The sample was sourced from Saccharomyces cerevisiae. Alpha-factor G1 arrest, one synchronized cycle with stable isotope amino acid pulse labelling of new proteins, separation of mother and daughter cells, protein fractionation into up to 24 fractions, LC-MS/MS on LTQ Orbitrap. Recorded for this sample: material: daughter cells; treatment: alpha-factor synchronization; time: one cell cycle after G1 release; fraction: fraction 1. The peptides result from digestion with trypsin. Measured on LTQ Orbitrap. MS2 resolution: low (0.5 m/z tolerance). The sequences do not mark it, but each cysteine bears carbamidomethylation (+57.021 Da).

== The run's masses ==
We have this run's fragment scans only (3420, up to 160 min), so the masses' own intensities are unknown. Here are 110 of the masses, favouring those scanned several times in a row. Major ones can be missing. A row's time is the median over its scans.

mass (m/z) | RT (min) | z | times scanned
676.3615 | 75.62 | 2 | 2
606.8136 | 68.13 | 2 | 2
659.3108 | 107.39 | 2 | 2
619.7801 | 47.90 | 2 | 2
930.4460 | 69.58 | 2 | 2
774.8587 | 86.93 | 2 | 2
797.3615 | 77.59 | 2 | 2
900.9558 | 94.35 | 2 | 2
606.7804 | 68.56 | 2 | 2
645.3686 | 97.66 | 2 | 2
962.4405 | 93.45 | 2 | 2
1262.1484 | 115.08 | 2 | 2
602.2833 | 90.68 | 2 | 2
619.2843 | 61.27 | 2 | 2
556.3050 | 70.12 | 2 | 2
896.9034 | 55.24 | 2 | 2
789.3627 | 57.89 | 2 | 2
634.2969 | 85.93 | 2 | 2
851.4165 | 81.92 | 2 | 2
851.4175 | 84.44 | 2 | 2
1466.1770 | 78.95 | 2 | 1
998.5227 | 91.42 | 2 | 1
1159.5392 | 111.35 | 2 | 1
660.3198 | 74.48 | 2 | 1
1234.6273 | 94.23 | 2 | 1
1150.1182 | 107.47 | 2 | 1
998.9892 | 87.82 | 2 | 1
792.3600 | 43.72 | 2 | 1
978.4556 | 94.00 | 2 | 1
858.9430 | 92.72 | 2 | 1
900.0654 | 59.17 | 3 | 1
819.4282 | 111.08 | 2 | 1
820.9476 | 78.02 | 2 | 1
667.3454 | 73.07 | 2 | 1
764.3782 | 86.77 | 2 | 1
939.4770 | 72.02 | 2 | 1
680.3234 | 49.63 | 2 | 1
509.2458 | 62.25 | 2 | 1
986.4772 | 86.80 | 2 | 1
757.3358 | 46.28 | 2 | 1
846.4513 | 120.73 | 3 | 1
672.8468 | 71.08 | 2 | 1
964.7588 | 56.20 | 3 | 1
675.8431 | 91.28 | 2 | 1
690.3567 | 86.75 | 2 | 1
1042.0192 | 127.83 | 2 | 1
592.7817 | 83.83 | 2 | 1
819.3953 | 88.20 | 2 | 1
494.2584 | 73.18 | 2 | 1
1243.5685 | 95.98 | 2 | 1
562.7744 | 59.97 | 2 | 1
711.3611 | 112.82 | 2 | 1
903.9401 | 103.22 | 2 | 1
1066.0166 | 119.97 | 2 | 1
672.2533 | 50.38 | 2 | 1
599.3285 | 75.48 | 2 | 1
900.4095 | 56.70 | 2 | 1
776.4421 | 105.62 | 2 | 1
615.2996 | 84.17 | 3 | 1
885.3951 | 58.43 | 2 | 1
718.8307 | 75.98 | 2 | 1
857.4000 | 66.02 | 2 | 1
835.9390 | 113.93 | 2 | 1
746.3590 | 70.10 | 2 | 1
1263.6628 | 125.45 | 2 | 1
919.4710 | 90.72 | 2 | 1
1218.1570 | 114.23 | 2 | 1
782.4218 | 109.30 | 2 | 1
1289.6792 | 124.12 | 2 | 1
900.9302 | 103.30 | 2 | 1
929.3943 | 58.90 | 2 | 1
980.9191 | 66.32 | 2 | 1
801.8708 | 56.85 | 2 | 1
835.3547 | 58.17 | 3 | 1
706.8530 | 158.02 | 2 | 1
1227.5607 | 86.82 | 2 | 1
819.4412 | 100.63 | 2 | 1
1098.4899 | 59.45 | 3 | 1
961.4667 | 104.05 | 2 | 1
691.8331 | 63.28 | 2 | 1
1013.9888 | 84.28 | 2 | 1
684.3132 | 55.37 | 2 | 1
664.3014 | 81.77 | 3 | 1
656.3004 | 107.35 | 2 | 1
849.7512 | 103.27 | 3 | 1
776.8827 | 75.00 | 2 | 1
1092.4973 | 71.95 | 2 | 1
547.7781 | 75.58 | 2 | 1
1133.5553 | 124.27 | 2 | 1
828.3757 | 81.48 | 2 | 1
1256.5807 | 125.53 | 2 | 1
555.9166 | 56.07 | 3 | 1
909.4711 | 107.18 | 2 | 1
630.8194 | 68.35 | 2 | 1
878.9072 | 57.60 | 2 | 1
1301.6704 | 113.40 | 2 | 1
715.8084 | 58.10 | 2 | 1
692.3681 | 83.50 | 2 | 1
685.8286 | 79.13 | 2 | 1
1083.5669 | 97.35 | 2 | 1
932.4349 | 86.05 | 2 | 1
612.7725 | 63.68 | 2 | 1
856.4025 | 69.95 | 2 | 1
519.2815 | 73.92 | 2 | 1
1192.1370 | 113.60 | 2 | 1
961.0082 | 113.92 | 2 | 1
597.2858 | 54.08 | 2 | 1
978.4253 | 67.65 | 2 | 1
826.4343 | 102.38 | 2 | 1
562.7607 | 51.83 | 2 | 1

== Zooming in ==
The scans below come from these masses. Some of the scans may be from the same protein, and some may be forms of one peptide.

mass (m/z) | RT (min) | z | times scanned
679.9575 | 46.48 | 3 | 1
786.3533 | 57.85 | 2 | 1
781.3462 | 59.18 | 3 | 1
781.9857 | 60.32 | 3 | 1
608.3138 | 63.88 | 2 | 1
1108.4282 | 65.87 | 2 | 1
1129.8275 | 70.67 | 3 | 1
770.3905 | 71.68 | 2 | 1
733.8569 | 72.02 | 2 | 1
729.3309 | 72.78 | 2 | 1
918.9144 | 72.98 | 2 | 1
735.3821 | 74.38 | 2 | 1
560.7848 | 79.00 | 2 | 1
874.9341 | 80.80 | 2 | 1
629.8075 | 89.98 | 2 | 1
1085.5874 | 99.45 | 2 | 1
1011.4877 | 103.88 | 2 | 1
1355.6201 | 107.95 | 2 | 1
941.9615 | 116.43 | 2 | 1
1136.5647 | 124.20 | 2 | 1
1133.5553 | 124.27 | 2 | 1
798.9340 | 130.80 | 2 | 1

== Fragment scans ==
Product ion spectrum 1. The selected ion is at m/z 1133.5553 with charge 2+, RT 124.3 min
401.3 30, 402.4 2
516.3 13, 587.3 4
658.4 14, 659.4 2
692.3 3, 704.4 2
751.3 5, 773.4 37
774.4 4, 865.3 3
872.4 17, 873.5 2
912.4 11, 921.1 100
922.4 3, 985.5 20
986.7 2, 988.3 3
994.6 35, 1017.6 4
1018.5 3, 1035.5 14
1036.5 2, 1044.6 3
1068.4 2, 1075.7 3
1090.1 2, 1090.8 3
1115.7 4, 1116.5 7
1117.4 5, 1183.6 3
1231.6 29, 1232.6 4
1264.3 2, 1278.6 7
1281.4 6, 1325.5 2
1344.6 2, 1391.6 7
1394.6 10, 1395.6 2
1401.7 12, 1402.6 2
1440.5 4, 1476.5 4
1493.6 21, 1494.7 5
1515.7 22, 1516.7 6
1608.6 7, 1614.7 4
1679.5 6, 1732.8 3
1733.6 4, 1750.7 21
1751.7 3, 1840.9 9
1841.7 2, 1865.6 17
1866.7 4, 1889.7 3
Peak annotations: 401.3 is y(3) +PER, 516.3 is y(4) +D, 587.3 is y(5) +A, 658.4 is y(6) +A, 773.4 is y(7) +D, 872.4 is y(8) +V, 985.5 is y(9) +L, 1231.6 is y(11) +VF, 1344.6 is y(12) +I, 1401.7 is y(13) +G, 1515.7 is y(14) +N, 1614.7 is y(15) +V, 1840.9 is y(17) +PE, 921.1 is y(17)^2, 994.6 is y(18)^2 +F, 751.3 is b(6), 865.3 is b(7) +N, 922.4 is b(8) +G, 1035.5 is b(9) +I, 1281.4 is b(11) +VF, 1394.6 is b(12) +L, 1493.6 is b(13) +V, 1608.6 is b(14) +D, 1750.7 is b(16) +AA, 1865.6 is b(17) +D, 1017.6 is b(9)-H2O, 1116.5 is b(10)-H2O, 1732.8 is b(16)-H2O, 912.4 is y(17)-H2O^2 or y(17)-NH3^2, 402.4 is y(3) isotope, 659.4 is y(6) isotope, 774.4 is y(7) isotope, 873.5 is y(8) isotope, 986.7 is y(9) isotope, 1036.5 is b(9) isotope, 1232.6 is y(11) isotope, 1395.6 is b(12) isotope, 1402.6 is y(13) isotope, 1494.7 is b(13) isotope, 1516.7 is y(14) isotope, 1751.7 is b(16) isotope, 1841.7 is y(17) isotope, 1866.7 is b(17) isotope
Top hit: DYFPEVNGIVFLVDAADPER
Reliability: confident
Source protein: Small COPII coat GTPase SAR1 (SAR1, P20606)

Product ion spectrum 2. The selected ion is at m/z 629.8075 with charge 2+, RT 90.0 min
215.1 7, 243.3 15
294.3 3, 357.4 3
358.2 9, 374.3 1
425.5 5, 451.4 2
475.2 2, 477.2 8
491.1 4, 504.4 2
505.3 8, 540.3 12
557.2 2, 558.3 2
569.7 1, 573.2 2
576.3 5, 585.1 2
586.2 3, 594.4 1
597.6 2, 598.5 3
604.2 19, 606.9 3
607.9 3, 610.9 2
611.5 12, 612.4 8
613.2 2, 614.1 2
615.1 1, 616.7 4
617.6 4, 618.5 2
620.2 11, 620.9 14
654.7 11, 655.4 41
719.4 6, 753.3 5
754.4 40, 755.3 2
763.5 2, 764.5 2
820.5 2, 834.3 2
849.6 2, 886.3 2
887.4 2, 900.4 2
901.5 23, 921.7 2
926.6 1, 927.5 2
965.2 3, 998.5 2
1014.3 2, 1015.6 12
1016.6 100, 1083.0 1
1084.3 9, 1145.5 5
Peak annotations: 294.3 is y(2) +LR(+6), 425.5 is y(3) +M, 540.3 is y(4) +D, 655.4 is y(5) +D, 754.4 is y(6) +V, 901.5 is y(7) +F, 451.4 is y(7)^2, 1016.6 is y(8) +D, 1145.5 is y(9) +E, 243.3 is b(2) +IE, 358.2 is b(3) +D, 505.3 is b(4) +F, 604.2 is b(5) +V, 719.4 is b(6) +D, 215.1 is a(2), 477.2 is a(4), 576.3 is a(5), 620.9 is parent-H2O^2, 755.3 is y(6) isotope
Top hit: IEDFVDDMLR(+6)
Reliability: confident
Source protein: SWI/SNF chromatin-remodeling complex subunit SNF5 (SNF5, P18480)

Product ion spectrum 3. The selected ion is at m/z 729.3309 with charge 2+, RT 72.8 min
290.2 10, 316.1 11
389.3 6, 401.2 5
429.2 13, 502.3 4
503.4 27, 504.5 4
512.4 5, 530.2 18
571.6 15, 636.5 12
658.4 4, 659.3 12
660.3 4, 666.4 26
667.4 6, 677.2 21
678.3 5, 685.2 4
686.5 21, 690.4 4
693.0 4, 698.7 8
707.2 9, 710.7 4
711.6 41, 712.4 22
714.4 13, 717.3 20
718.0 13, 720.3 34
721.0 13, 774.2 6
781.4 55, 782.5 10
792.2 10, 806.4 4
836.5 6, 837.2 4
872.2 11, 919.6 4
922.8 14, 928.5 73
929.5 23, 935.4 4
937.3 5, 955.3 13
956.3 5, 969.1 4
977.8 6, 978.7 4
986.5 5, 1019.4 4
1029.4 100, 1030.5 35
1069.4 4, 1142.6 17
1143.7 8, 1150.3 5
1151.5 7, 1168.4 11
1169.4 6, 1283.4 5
Peak annotations: 290.2 is y(2) +DR, 389.3 is y(3) +V, 503.4 is y(4) +N, 666.4 is y(5) +Y, 781.4 is y(6) +D, 928.5 is y(7) +F, 1029.4 is y(8) +T, 1142.6 is y(9) +I, 636.5 is y(10)^2 +E, 316.1 is b(3) +GEE, 429.2 is b(4) +I, 530.2 is b(5) +T, 677.2 is b(6) +F, 792.2 is b(7) +D, 955.3 is b(8) +Y, 1069.4 is b(9) +N, 1168.4 is b(10) +V, 1283.4 is b(11) +D, 512.4 is b(5)-H2O, 659.3 is b(6)-H2O, 774.2 is b(7)-H2O, 937.3 is b(8)-H2O, 1151.5 is b(10)-NH3, 401.2 is a(4), 502.3 is a(5), 720.3 is parent-H2O^2, 504.5 is y(4) isotope, 660.3 is b(6)-H2O isotope, 667.4 is y(5) isotope, 678.3 is b(6) isotope, 782.5 is y(6) isotope, 929.5 is y(7) isotope, 956.3 is b(8) isotope, 1030.5 is y(8) isotope, 1143.7 is y(9) isotope, 1169.4 is b(10) isotope
Top hit: GEEITFDYNVDR
Reliability: confident
Source protein: Histone-lysine N-methyltransferase, H3 lysine-36 specific (SET2, P46995)

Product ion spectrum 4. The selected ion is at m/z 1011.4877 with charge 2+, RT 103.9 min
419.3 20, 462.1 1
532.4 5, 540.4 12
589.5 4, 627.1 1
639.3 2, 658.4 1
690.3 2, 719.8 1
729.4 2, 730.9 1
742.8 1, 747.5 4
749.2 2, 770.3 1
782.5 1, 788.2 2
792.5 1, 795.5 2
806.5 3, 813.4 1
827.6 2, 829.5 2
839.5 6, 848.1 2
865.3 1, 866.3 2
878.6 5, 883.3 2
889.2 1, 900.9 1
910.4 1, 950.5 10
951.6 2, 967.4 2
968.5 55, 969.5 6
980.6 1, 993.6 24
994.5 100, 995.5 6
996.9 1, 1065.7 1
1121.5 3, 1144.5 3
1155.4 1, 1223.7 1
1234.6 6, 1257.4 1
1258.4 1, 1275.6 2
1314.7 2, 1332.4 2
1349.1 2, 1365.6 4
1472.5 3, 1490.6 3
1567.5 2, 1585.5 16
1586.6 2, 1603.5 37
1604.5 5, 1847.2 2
Peak annotations: 419.3 is y(3) +PFR, 532.4 is y(4) +I, 589.5 is y(5) +G, 690.3 is y(6) +T, 747.5 is y(7) +G, 878.6 is y(8) +M, 993.6 is y(9) +D, 1121.5 is y(10) +Q, 1234.6 is y(11) +L, 1365.6 is y(12) +M, 1144.5 is b(10), 1490.6 is b(14), 1603.5 is b(15) +I, 729.4 is y(7)-H2O, 639.3 is b(6)-H2O, 883.3 is b(8)-H2O, 1472.5 is b(14)-H2O, 1604.5 is b(15) isotope
Top hit: ELEGDLMLQDMGTGIPFR
Reliability: confident
Source protein: 18S rRNA (guanine(1575)-N(7))-methyltransferase (BUD23, P25627)

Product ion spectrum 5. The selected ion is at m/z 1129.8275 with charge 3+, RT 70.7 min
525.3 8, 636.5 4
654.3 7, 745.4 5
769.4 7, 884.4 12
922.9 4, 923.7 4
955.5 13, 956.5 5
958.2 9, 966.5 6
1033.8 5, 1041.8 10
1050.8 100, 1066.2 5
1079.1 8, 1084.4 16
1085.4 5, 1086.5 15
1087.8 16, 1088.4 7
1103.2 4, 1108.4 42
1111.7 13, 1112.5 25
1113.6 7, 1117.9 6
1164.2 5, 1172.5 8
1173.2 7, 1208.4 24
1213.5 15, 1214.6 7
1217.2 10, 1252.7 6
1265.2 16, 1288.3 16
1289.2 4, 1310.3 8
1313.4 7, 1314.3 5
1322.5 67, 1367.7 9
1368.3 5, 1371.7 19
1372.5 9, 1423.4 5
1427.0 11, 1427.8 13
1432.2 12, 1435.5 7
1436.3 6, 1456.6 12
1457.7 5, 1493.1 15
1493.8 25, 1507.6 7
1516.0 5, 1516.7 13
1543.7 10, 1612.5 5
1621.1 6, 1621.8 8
Peak annotations: 525.3 is y(5), 654.3 is y(6) +E, 769.4 is y(7) +D, 884.4 is y(8) +D, 955.5 is y(9) +A, 1084.4 is y(10) +E, 1213.5 is y(11) +E, 1456.6 is y(13) +GW, 1543.7 is y(14) +S, 1050.8 is y(19)^2, 1108.4 is y(20)^2 +D, 1172.5 is y(21)^2 +E, 1265.2 is y(23)^2 +NA, 1322.5 is y(24)^2 +N, 1371.7 is y(25)^2 +V, 1435.5 is y(26)^2 +Q, 1493.1 is y(27)^2 +D, 745.4 is b(7), 1288.3 is b(12), 922.9 is b(17)^2, 966.5 is b(18)^2 +S, 1087.8 is b(20)^2 +GW, 1217.2 is b(22)^2 +EE, 1252.7 is b(23)^2 +A, 1310.3 is b(24)^2 +D, 1367.7 is b(25)^2 +D, 1432.2 is b(26)^2 +E, 1621.1 is b(30)^2, 1079.1 is b(20)-H2O^2, 956.5 is y(9) isotope, 1085.4 is y(10) isotope, 1214.6 is y(11) isotope, 1289.2 is b(12) isotope, 1457.7 is y(13) isotope
Top hit: SSDIDQVNNAEDPSRDTSGWEEADDEPAPIK
Reliability: confident
Source protein: Coronin-like protein (CRN1, Q06440)

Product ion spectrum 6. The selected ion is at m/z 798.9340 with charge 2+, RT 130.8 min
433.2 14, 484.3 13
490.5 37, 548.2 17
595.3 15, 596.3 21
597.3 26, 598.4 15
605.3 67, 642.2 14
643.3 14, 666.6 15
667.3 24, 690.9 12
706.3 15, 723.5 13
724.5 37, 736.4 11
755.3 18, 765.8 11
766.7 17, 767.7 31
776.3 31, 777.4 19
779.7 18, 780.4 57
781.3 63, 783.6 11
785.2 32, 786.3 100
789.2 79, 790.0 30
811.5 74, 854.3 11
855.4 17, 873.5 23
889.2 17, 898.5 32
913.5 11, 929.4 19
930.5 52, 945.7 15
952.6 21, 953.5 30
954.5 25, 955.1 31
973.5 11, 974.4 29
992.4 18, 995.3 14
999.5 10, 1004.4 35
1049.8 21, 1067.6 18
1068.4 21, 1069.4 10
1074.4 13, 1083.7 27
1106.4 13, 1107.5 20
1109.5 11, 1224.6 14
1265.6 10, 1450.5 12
Peak annotations: none made
Top hit: none found

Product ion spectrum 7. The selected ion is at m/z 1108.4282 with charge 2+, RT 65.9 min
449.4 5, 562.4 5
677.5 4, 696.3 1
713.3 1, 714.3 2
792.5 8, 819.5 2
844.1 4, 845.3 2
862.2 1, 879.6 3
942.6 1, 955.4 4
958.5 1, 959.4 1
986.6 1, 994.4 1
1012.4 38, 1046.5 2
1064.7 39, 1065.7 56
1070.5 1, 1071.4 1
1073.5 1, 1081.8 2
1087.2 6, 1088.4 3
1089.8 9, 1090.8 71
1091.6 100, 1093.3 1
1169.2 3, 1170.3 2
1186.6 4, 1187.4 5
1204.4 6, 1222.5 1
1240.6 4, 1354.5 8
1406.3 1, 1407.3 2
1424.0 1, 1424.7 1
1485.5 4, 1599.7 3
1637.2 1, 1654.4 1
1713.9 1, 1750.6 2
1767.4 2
Peak annotations: 449.4 is y(4), 562.4 is y(5) +I, 677.5 is y(6) +D, 792.5 is y(7) +D, 955.4 is y(8) +Y, 1012.4 is y(9) +G, 1240.6 is y(11) +EV, 1354.5 is y(12) +N, 1485.5 is y(13) +M, 1599.7 is y(14) +N, 1204.4 is b(10), 844.1 is b(7)-H2O, 1087.2 is b(9)-H2O, 1186.6 is b(10)-H2O, 1187.4 is b(10)-NH3
Top hit: EDEENNMNEVGYDDIGGCR
Reliability: confident
Source protein: Cell division control protein 48 (CDC48, P25694)

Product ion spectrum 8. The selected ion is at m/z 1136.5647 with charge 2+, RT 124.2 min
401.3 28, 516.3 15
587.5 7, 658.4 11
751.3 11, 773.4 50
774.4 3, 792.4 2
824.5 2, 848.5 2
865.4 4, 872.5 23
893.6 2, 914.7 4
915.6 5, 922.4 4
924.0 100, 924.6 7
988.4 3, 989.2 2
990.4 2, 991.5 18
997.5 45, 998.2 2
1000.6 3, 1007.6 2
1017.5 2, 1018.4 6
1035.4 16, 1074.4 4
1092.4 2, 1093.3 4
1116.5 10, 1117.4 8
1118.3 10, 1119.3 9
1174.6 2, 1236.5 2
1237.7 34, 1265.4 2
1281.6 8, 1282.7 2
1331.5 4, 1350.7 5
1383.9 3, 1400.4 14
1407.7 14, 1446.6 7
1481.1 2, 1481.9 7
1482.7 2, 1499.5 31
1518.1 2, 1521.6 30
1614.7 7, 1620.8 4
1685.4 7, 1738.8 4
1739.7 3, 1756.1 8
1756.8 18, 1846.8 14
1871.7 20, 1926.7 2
Relative to scan 1, the neutral mass is about 6.02 Da heavier. Recurring here: scan 1's b(6), b(7), b(8), b(9) and b(11). Moved by the same mass: that scan's y(9) to 991.5, y(11) to 1237.7, y(12) to 1350.7, y(13) to 1407.7, y(14) to 1521.6.
Peak annotations: 991.5 is y(9), 1237.7 is y(11) +VF, 1350.7 is y(12) +I, 1407.7 is y(13) +G, 1521.6 is y(14) +N, 1620.8 is y(15) +V, 1846.8 is y(17) +PE, 924.0 is y(17)^2, 997.5 is y(18)^2 +F, 751.3 is b(6), 865.4 is b(7) +N, 922.4 is b(8) +G, 1035.4 is b(9) +I, 1281.6 is b(11) +VF, 1017.5 is b(9)-H2O, 1018.4 is b(9)-NH3, 1116.5 is b(10)-H2O, 1007.6 is a(9), 1282.7 is b(11) isotope
Top hit: DYFPEVNGIVFLVDAADPER(+6)
Reliability: probable
Source protein: Small COPII coat GTPase SAR1 (SAR1, P20606)

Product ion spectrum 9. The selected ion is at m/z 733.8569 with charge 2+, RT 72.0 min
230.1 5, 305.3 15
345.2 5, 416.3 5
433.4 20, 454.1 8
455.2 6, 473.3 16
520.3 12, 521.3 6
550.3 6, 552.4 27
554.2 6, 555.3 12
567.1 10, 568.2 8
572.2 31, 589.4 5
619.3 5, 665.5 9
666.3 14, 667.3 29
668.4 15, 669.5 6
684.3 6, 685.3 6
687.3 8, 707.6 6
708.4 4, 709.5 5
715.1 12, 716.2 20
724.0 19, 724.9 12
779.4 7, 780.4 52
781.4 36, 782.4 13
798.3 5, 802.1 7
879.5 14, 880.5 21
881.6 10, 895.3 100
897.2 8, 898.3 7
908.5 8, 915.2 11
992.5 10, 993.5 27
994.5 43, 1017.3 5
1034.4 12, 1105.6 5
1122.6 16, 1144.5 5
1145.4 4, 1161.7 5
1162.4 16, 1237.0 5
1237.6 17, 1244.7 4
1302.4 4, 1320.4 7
Peak annotations: 552.4 is y(5), 665.5 is y(6) +I, 780.4 is y(7) +D, 895.3 is y(8) +D, 994.5 is y(9) +V, 1122.6 is y(10) +Q, 1237.6 is y(11) +D, 619.3 is y(11)^2, 230.1 is b(2) +ND, 345.2 is b(3) +D, 473.3 is b(4) +Q, 572.2 is b(5) +V, 687.3 is b(6) +D, 915.2 is b(8) +DI, 1105.6 is y(10)-NH3, 554.2 is b(5)-H2O, 555.3 is b(5)-NH3
Top hit: NDDQVDDILQSAK(+6)
Reliability: confident
Source protein: 18S rRNA (guanine(1575)-N(7))-methyltransferase (BUD23, P25627)

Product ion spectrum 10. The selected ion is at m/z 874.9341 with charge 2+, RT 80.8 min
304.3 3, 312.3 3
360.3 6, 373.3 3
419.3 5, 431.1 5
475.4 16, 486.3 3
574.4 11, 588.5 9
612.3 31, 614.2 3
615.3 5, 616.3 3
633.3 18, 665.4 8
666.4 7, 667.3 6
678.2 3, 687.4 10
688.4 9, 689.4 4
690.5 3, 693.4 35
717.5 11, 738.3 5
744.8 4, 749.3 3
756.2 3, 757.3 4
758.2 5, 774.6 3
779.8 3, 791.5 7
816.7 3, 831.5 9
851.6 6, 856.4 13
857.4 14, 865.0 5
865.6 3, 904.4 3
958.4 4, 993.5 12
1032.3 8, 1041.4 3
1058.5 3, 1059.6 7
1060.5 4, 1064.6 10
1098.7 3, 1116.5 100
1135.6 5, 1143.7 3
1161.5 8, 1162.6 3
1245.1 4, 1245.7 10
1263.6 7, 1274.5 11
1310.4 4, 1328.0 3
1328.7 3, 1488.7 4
Peak annotations: 690.5 is y(6), 791.5 is y(7) +T, 1116.5 is y(10) +PDL, 1245.7 is y(11) +E, 687.4 is y(12)^2 +Q, 1488.7 is y(13) +D, 633.3 is b(5), 958.4 is b(8) +PDL, 1059.6 is b(9) +T, 1098.7 is y(10)-H2O, 486.3 is b(4)-H2O, 615.3 is b(5)-H2O, 1060.5 is b(9) isotope
Top hit: LFDQEPDLTEEALTK
Reliability: confident
Source protein: Histone-lysine N-methyltransferase, H3 lysine-36 specific (SET2, P46995)

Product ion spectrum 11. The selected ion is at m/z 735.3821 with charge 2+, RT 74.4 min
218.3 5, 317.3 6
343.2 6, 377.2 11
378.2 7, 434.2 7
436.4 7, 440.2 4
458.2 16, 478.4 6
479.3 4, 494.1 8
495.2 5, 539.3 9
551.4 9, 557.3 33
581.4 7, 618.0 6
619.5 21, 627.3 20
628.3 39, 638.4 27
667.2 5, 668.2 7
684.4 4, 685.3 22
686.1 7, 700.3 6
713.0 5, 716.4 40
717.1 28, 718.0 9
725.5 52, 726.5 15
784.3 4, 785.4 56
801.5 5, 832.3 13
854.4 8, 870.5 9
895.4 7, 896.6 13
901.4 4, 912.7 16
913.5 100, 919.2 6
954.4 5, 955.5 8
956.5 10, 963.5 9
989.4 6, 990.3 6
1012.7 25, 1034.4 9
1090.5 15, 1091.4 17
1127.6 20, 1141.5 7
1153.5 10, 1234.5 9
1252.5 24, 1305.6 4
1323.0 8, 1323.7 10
Peak annotations: 436.4 is y(4), 551.4 is y(5) +D, 638.4 is y(6) +S, 785.4 is y(7) +F, 913.5 is y(8) +Q, 1012.7 is y(9) +V, 1127.6 is y(10) +D, 628.3 is y(11)^2 +Q, 343.2 is b(3) +VDQ, 458.2 is b(4) +D, 557.3 is b(5) +V, 685.3 is b(6) +Q, 832.3 is b(7) +F, 1034.4 is b(9) +SD, 895.4 is y(8)-H2O, 896.6 is y(8)-NH3, 619.5 is y(11)-H2O^2, 440.2 is b(4)-H2O, 539.3 is b(5)-H2O, 668.2 is b(6)-NH3, 901.4 is b(8)-H2O
Top hit: VDQDVQFSDLVAK(+6)
Reliability: confident
Source protein: Large ribosomal subunit protein mL50 (MRPL13, Q02204)

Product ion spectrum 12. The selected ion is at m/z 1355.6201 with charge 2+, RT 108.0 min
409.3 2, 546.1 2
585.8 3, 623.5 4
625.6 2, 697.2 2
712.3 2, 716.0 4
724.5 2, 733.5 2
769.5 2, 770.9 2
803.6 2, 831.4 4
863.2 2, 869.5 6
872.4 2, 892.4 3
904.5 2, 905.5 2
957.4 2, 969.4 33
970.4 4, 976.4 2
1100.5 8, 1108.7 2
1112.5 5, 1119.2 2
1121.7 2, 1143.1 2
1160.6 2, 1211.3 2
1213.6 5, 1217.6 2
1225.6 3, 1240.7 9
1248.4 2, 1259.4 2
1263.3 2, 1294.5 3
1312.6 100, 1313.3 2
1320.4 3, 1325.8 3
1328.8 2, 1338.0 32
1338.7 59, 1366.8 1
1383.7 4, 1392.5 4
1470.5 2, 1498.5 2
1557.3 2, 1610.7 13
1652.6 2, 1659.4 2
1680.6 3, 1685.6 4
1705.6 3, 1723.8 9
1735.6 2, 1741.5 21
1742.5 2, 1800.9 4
Peak annotations: 872.4 is y(7), 969.4 is y(8) +P, 1100.5 is y(9) +M, 1213.6 is y(10) +L, 1383.7 is y(12) +GI, 1685.6 is y(15) +QSS, 1800.9 is y(16) +D, 1240.7 is b(12), 1610.7 is b(16), 1741.5 is b(17) +M, 892.4 is b(9)-H2O, 1723.8 is b(17)-H2O, 970.4 is y(8) isotope, 1742.5 is b(17) isotope
Top hit: GDLGGFYTVDQSSGILMPFYDEGNK
Reliability: probable
Source protein: Coronin-like protein (CRN1, Q06440)

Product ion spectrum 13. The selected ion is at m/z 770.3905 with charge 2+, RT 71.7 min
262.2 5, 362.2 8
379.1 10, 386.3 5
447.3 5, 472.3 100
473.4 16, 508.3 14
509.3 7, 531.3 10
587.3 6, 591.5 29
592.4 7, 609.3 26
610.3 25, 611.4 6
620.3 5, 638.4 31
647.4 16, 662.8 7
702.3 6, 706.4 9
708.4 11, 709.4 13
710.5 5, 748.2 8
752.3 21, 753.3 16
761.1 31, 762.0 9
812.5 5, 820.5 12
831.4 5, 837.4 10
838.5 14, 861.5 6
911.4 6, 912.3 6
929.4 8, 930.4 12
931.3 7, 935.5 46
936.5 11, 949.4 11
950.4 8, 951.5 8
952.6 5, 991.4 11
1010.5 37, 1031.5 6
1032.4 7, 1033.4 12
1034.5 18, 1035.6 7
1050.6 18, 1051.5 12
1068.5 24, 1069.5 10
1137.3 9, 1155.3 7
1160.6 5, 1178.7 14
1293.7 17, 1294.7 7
Peak annotations: 591.5 is y(5), 706.4 is y(6) +D, 820.5 is y(7) +N, 935.5 is y(8) +D, 1178.7 is y(11) +GSV, 1293.7 is y(12) +D, 647.4 is y(12)^2, 362.2 is b(3) +FVD, 949.4 is b(9), 1160.6 is y(11)-H2O, 638.4 is y(12)-H2O^2, 587.3 is b(6)-H2O, 702.3 is b(7)-H2O, 1034.5 is y(9) or a(10), 761.1 is parent-H2O^2, 592.4 is y(5) isotope, 936.5 is y(8) isotope, 950.4 is b(9) isotope, 1294.7 is y(12) isotope
Top hit: FVDGSVDNDLPISR(+6)
Reliability: confident
Source protein: Triacylglycerol lipase 4 (TGL4, P36165)

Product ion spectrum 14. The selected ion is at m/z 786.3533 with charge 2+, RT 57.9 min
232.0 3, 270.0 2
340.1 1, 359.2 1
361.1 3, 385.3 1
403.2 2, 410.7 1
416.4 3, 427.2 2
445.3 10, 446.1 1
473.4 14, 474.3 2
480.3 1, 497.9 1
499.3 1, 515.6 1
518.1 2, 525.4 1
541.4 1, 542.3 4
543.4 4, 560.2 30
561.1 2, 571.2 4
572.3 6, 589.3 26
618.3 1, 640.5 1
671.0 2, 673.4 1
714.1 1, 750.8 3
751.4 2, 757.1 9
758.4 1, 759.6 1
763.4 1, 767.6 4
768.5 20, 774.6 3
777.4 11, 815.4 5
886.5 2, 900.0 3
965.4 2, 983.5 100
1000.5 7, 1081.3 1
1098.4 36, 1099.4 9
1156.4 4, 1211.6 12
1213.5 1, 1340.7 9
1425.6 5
Peak annotations: 416.4 is y(4), 473.4 is y(5) +G, 572.3 is y(6) +V, 757.1 is y(8) +GQ, 886.5 is y(9) +E, 983.5 is y(10) +P, 1098.4 is y(11) +D, 1211.6 is y(12) +L, 1340.7 is y(13) +E, 671.0 is y(13)^2, 750.8 is y(14)^2 +C, 232.0 is b(2) +AC, 361.1 is b(3) +E, 589.3 is b(5) +LD, 815.4 is b(7) +PE, 1000.5 is b(9) +GQ, 1156.4 is b(11) +VG, 1213.5 is b(12) +G, 1425.6 is b(14) +PD, 965.4 is y(10)-H2O, 571.2 is b(5)-H2O, 777.4 is parent-H2O^2
Top hit: ACELDPEGQVGGPDK
Reliability: confident
Source protein: Assembly chaperone of RPL4 (ACL4, Q03771)

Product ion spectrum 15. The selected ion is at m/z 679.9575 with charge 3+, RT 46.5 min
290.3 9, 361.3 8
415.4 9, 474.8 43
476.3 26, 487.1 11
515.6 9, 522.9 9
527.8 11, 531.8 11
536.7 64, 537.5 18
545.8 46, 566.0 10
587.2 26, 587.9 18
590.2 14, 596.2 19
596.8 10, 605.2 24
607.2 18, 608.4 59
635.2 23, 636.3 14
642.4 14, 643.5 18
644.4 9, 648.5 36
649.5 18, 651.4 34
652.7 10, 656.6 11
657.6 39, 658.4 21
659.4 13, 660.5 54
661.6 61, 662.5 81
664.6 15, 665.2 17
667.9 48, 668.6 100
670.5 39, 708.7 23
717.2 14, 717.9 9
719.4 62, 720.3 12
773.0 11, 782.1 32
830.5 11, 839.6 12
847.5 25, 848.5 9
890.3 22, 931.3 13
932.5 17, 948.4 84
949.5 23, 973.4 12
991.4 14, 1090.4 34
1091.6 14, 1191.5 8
Peak annotations: 361.3 is y(3) +ADR, 476.3 is y(4) +D, 605.2 is y(5) +E, 719.4 is y(6) +N, 847.5 is y(7) +Q, 948.4 is y(8) +T, 474.8 is y(8)^2, 890.3 is b(8), 991.4 is b(9) +T, 1090.4 is b(10) +V, 545.8 is b(10)^2, 1191.5 is b(11) +T, 596.2 is b(11)^2, 660.5 is b(12)^2 +Q, 717.2 is b(13)^2 +N, 782.1 is b(14)^2 +E, 839.6 is b(15)^2 +D, 932.5 is b(17)^2 +AD, 931.3 is y(8)-NH3, 973.4 is b(9)-H2O, 536.7 is b(10)-H2O^2, 773.0 is b(14)-H2O^2, 587.2 is y(5)-H2O or b(11)-H2O^2, 651.4 is b(12)-H2O^2 or y(17)^3, 720.3 is y(6) isotope, 848.5 is y(7) isotope, 949.5 is y(8) isotope, 1091.6 is b(10) isotope
Top hit: SDTDRDAETVTQNEDADR
Reliability: confident
Source protein: Guanine nucleotide-binding protein alpha-1 subunit (GPA1, P08539)

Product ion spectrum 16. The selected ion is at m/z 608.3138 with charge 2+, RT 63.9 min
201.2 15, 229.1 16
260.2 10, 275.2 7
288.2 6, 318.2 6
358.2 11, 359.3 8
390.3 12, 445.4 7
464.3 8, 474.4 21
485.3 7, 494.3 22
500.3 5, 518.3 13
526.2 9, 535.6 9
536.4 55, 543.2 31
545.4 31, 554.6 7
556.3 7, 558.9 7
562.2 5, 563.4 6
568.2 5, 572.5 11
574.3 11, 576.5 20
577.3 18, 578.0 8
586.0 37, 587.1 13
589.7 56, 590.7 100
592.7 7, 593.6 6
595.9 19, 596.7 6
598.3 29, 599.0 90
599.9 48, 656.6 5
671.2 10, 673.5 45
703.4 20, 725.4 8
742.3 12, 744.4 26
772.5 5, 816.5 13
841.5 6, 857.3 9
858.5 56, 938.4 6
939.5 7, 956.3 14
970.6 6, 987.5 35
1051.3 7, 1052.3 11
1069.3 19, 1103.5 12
Peak annotations: 260.2 is y(2) +LK, 474.4 is y(4) +DV, 545.4 is y(5) +A, 673.5 is y(6) +Q, 744.4 is y(7) +A, 858.5 is y(8) +N, 987.5 is y(9) +E, 494.3 is y(9)^2, 229.1 is b(2) +DL, 358.2 is b(3) +E, 543.2 is b(5) +NA, 671.2 is b(6) +Q, 742.3 is b(7) +A, 857.3 is b(8) +D, 956.3 is b(9) +V, 1069.3 is b(10) +L, 841.5 is y(8)-NH3, 970.6 is y(9)-NH3, 485.3 is y(9)-H2O^2, 526.2 is b(5)-NH3, 725.4 is b(7)-NH3, 938.4 is b(9)-H2O, 939.5 is b(9)-NH3, 1052.3 is b(10)-NH3, 201.2 is a(2), 599.0 is parent-H2O^2
Top hit: DLENAQADVLK
Reliability: confident
Source protein: Bud site selection protein 6 (BUD6, P41697)

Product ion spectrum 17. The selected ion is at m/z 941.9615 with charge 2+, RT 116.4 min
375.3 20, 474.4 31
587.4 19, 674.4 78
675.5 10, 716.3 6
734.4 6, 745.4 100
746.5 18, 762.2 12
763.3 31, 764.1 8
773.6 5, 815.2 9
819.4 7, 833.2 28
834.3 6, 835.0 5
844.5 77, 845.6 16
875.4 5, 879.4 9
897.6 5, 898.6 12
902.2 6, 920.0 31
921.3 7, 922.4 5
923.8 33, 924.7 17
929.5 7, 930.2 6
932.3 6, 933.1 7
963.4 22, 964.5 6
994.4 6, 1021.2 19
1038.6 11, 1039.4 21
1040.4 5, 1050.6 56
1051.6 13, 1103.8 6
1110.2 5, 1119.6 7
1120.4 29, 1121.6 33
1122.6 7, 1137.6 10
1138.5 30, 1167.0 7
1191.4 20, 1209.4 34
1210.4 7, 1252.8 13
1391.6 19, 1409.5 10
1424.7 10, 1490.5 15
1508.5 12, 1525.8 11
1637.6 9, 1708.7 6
Peak annotations: 963.4 is y(9), 1050.6 is y(10) +S, 1121.6 is y(11) +A, 1252.8 is y(12) +M, 1424.7 is y(14) +GD, 835.0 is y(16)^2 +DE, 762.2 is b(7), 833.2 is b(8) +A, 920.0 is b(9) +S, 1103.8 is y(11)-H2O, 815.2 is b(8)-H2O, 902.2 is b(9)-H2O, 933.1 is parent-H2O^2, 834.3 is b(8) isotope, 964.5 is y(9) isotope, 1051.6 is y(10) isotope, 1122.6 is y(11) isotope
Top hit: VDDEGDMASLVASIVEAR(+6)
Reliability: probable
Source protein: General transcription and DNA repair factor IIH subunit SSL1 (SSL1, Q04673)

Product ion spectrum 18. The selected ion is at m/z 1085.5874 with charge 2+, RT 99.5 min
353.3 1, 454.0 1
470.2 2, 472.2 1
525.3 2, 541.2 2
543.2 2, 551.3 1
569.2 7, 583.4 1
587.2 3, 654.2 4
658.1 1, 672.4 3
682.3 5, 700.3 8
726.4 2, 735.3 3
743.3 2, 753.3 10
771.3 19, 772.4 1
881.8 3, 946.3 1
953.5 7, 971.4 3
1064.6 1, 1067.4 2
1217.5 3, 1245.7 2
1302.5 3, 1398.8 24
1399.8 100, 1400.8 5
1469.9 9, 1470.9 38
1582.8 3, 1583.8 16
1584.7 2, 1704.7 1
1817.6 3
Peak annotations: none made
Top hit: no confident match

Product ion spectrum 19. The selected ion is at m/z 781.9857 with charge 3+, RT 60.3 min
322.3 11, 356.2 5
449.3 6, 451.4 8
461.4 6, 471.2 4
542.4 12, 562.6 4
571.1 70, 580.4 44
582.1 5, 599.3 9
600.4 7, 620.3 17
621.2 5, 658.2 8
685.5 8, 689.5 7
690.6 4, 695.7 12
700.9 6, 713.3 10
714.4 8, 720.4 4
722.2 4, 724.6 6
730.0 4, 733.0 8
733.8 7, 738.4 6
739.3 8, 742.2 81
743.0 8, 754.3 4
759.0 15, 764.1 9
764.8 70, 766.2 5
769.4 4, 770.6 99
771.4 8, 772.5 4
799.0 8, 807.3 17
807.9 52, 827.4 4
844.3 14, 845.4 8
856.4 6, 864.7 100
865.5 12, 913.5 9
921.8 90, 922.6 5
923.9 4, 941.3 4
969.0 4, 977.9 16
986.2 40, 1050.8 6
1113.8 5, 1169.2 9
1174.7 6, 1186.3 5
Peak annotations: 542.4 is y(9)^2, 571.1 is y(10)^2 +G, 620.3 is y(11)^2 +V, 742.2 is y(13)^2 +NE, 807.3 is y(14)^2 +M, 864.7 is y(15)^2 +N, 921.8 is y(16)^2 +N, 986.2 is y(17)^2 +E, 739.3 is y(19)^3 +DE, 770.6 is b(13)^2, 941.3 is b(17)^2, 356.2 is b(3)-H2O, 599.3 is b(5)-H2O, 844.3 is b(7)-H2O, 713.3 is b(6)-H2O or b(12)^2, 733.0 is y(13)-H2O^2 or y(19)-H2O^3, 845.4 is b(7)-H2O isotope
Top hit: EDEENNMNEVGYDDIGGCRK
Reliability: confident
Source protein: Cell division control protein 48 (CDC48, P25694)

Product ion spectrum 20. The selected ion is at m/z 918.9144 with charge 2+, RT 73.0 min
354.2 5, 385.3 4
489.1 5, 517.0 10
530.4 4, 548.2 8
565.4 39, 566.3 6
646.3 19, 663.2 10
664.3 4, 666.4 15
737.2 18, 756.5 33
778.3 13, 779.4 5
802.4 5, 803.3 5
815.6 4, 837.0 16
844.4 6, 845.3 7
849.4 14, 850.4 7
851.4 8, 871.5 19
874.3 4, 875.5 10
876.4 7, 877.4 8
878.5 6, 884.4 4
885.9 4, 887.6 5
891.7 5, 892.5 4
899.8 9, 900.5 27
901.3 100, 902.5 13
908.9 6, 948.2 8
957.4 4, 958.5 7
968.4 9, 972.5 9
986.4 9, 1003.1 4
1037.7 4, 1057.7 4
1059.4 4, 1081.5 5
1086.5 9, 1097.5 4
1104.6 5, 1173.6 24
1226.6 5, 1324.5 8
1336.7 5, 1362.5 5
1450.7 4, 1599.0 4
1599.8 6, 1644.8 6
Peak annotations: 530.4 is y(4), 756.5 is y(6) +PE, 871.5 is y(7) +D, 972.5 is y(8) +T, 1086.5 is y(9) +N, 1173.6 is y(10) +S, 1336.7 is y(11) +Y, 1450.7 is y(12) +N, 664.3 is b(5), 1081.5 is b(9), 646.3 is b(5)-H2O, 1644.8 is b(14)-H2O
Top hit: EQENYSNTDPEELLR
Reliability: confident
Source protein: VPS4-associated protein 1 (VFA1, P40080)

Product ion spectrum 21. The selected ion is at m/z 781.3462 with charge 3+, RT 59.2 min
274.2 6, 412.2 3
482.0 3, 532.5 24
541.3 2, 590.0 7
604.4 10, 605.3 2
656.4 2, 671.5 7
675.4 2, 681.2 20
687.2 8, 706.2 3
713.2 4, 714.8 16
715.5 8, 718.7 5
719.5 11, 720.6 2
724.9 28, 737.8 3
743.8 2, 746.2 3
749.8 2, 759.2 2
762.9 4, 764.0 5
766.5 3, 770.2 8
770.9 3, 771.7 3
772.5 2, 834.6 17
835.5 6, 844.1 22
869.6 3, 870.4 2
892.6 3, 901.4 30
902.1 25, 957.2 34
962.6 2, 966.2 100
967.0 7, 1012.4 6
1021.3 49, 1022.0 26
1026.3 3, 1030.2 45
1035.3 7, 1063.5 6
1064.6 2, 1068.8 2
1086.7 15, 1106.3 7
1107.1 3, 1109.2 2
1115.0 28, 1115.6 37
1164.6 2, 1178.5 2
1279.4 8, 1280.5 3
Peak annotations: 274.2 is y(2) +VR, 604.4 is y(5) +SNE, 719.5 is y(6) +D, 834.6 is y(7) +D, 962.6 is y(8) +K, 482.0 is y(8)^2, 1063.5 is y(9) +T, 532.5 is y(9)^2, 590.0 is y(10)^2 +D, 671.5 is y(11)^2 +Y, 714.8 is y(12)^2 +S, 844.1 is y(14)^2 +EE, 901.4 is y(15)^2 +D, 966.2 is y(16)^2 +E, 1030.2 is y(17)^2 +Q, 687.2 is y(17)^3, 1086.7 is y(18)^2 +L, 724.9 is y(18)^3, 1115.0 is y(19)^2 +G, 412.2 is b(4), 541.3 is b(5) +E, 656.4 is b(6) +D, 1164.6 is b(10), 1035.3 is b(18)^2, 957.2 is y(16)-H2O^2, 1021.3 is y(17)-H2O^2 or y(17)-NH3^2, 605.3 is y(5) isotope, 720.6 is y(6) isotope, 835.5 is y(7) isotope, 1064.6 is y(9) isotope
Top hit: IGLQEDEESYDTKDDSNEVR
Reliability: confident
Source protein: RQC trigger complex subunit CUE3 (CUE3, P53137)

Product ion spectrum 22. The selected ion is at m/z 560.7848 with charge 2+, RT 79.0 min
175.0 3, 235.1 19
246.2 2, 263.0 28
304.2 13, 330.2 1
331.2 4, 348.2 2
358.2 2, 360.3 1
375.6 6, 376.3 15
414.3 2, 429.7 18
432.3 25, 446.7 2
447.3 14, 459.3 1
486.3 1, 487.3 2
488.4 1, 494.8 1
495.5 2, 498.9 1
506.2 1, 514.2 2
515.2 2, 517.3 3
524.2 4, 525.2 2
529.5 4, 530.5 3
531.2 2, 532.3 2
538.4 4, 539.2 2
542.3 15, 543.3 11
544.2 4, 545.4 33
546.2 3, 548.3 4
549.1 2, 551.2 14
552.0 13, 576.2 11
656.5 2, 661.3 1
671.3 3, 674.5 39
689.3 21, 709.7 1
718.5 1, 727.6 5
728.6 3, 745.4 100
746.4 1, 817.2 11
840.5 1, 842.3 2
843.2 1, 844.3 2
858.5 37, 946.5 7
Peak annotations: 175.0 is y(1) +R, 304.2 is y(2) +E, 432.3 is y(3) +Q, 545.4 is y(4) +L, 674.5 is y(5) +E, 745.4 is y(6) +A, 858.5 is y(7) +I, 429.7 is y(7)^2, 263.0 is b(2) +DF, 376.3 is b(3) +I, 447.3 is b(4) +A, 576.2 is b(5) +E, 689.3 is b(6) +L, 817.2 is b(7) +Q, 946.5 is b(8) +E, 358.2 is b(3)-H2O, 671.3 is b(6)-H2O, 235.1 is a(2), 348.2 is a(3), 548.3 is a(5), 546.2 is y(4) isotope, 746.4 is y(6) isotope
Top hit: DFIAELQER
Reliability: confident
Source protein: Uncharacterized protein YLR287C (YLR287C, Q05881)

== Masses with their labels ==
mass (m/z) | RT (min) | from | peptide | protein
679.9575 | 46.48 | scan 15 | SDTDRDAETVTQNEDADR | GPA1
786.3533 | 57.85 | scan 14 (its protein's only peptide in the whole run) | ACELDPEGQVGGPDK | ACL4 (rests on one peptide)
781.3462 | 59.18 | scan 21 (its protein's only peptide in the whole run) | IGLQEDEESYDTKDDSNEVR | CUE3 (rests on one peptide)
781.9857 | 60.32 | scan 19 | EDEENNMNEVGYDDIGGCRK | CDC48
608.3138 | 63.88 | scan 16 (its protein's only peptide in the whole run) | DLENAQADVLK | BUD6 (rests on one peptide)
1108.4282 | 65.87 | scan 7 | EDEENNMNEVGYDDIGGCR | CDC48
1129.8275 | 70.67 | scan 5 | SSDIDQVNNAEDPSRDTSGWEEADDEPAPIK | CRN1
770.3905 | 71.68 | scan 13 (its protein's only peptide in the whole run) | FVDGSVDNDLPISR(+6) | TGL4 (rests on one peptide)
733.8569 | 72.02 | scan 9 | NDDQVDDILQSAK(+6) | BUD23
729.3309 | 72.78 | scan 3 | GEEITFDYNVDR | SET2
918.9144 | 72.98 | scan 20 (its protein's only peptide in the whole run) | EQENYSNTDPEELLR | VFA1 (rests on one peptide)
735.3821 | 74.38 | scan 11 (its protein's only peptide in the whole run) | VDQDVQFSDLVAK(+6) | MRPL13 (rests on one peptide)
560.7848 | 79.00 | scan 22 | DFIAELQER | YLR287C
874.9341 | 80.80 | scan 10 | LFDQEPDLTEEALTK | SET2
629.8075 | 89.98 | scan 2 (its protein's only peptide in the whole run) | IEDFVDDMLR(+6) | SNF5 (rests on one peptide)
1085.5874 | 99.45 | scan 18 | unlabelled | -
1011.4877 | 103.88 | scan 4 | ELEGDLMLQDMGTGIPFR | BUD23
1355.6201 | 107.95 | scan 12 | GDLGGFYTVDQSSGILMPFYDEGNK | CRN1
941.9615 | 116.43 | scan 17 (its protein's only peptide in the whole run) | VDDEGDMASLVASIVEAR(+6) | SSL1 (rests on one peptide)
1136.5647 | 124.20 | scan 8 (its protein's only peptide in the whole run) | DYFPEVNGIVFLVDAADPER(+6) | SAR1 (rests on one peptide)
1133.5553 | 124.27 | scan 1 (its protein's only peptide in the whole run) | DYFPEVNGIVFLVDAADPER | SAR1 (rests on one peptide)
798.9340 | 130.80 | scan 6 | unlabelled | -

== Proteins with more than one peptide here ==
- Scans 3 and 10: 2 peptides of Histone-lysine N-methyltransferase, H3 lysine-36 specific (SET2, P46995). These scans cover residues 29-43 and 229-240 of its 733 residues.
- Scans 4 and 9: 2 peptides of 18S rRNA (guanine(1575)-N(7))-methyltransferase (BUD23, P25627). These scans cover residues 90-107 and 162-174 of its 275 residues.
- Scans 5 and 12: 2 peptides of Coronin-like protein (CRN1, Q06440). These scans cover residues 264-288 and 484-514 of its 651 residues.
- Scans 7 and 19: 2 peptides of Cell division control protein 48 (CDC48, P25694). These scans cover residues 202-221 of its 835 residues.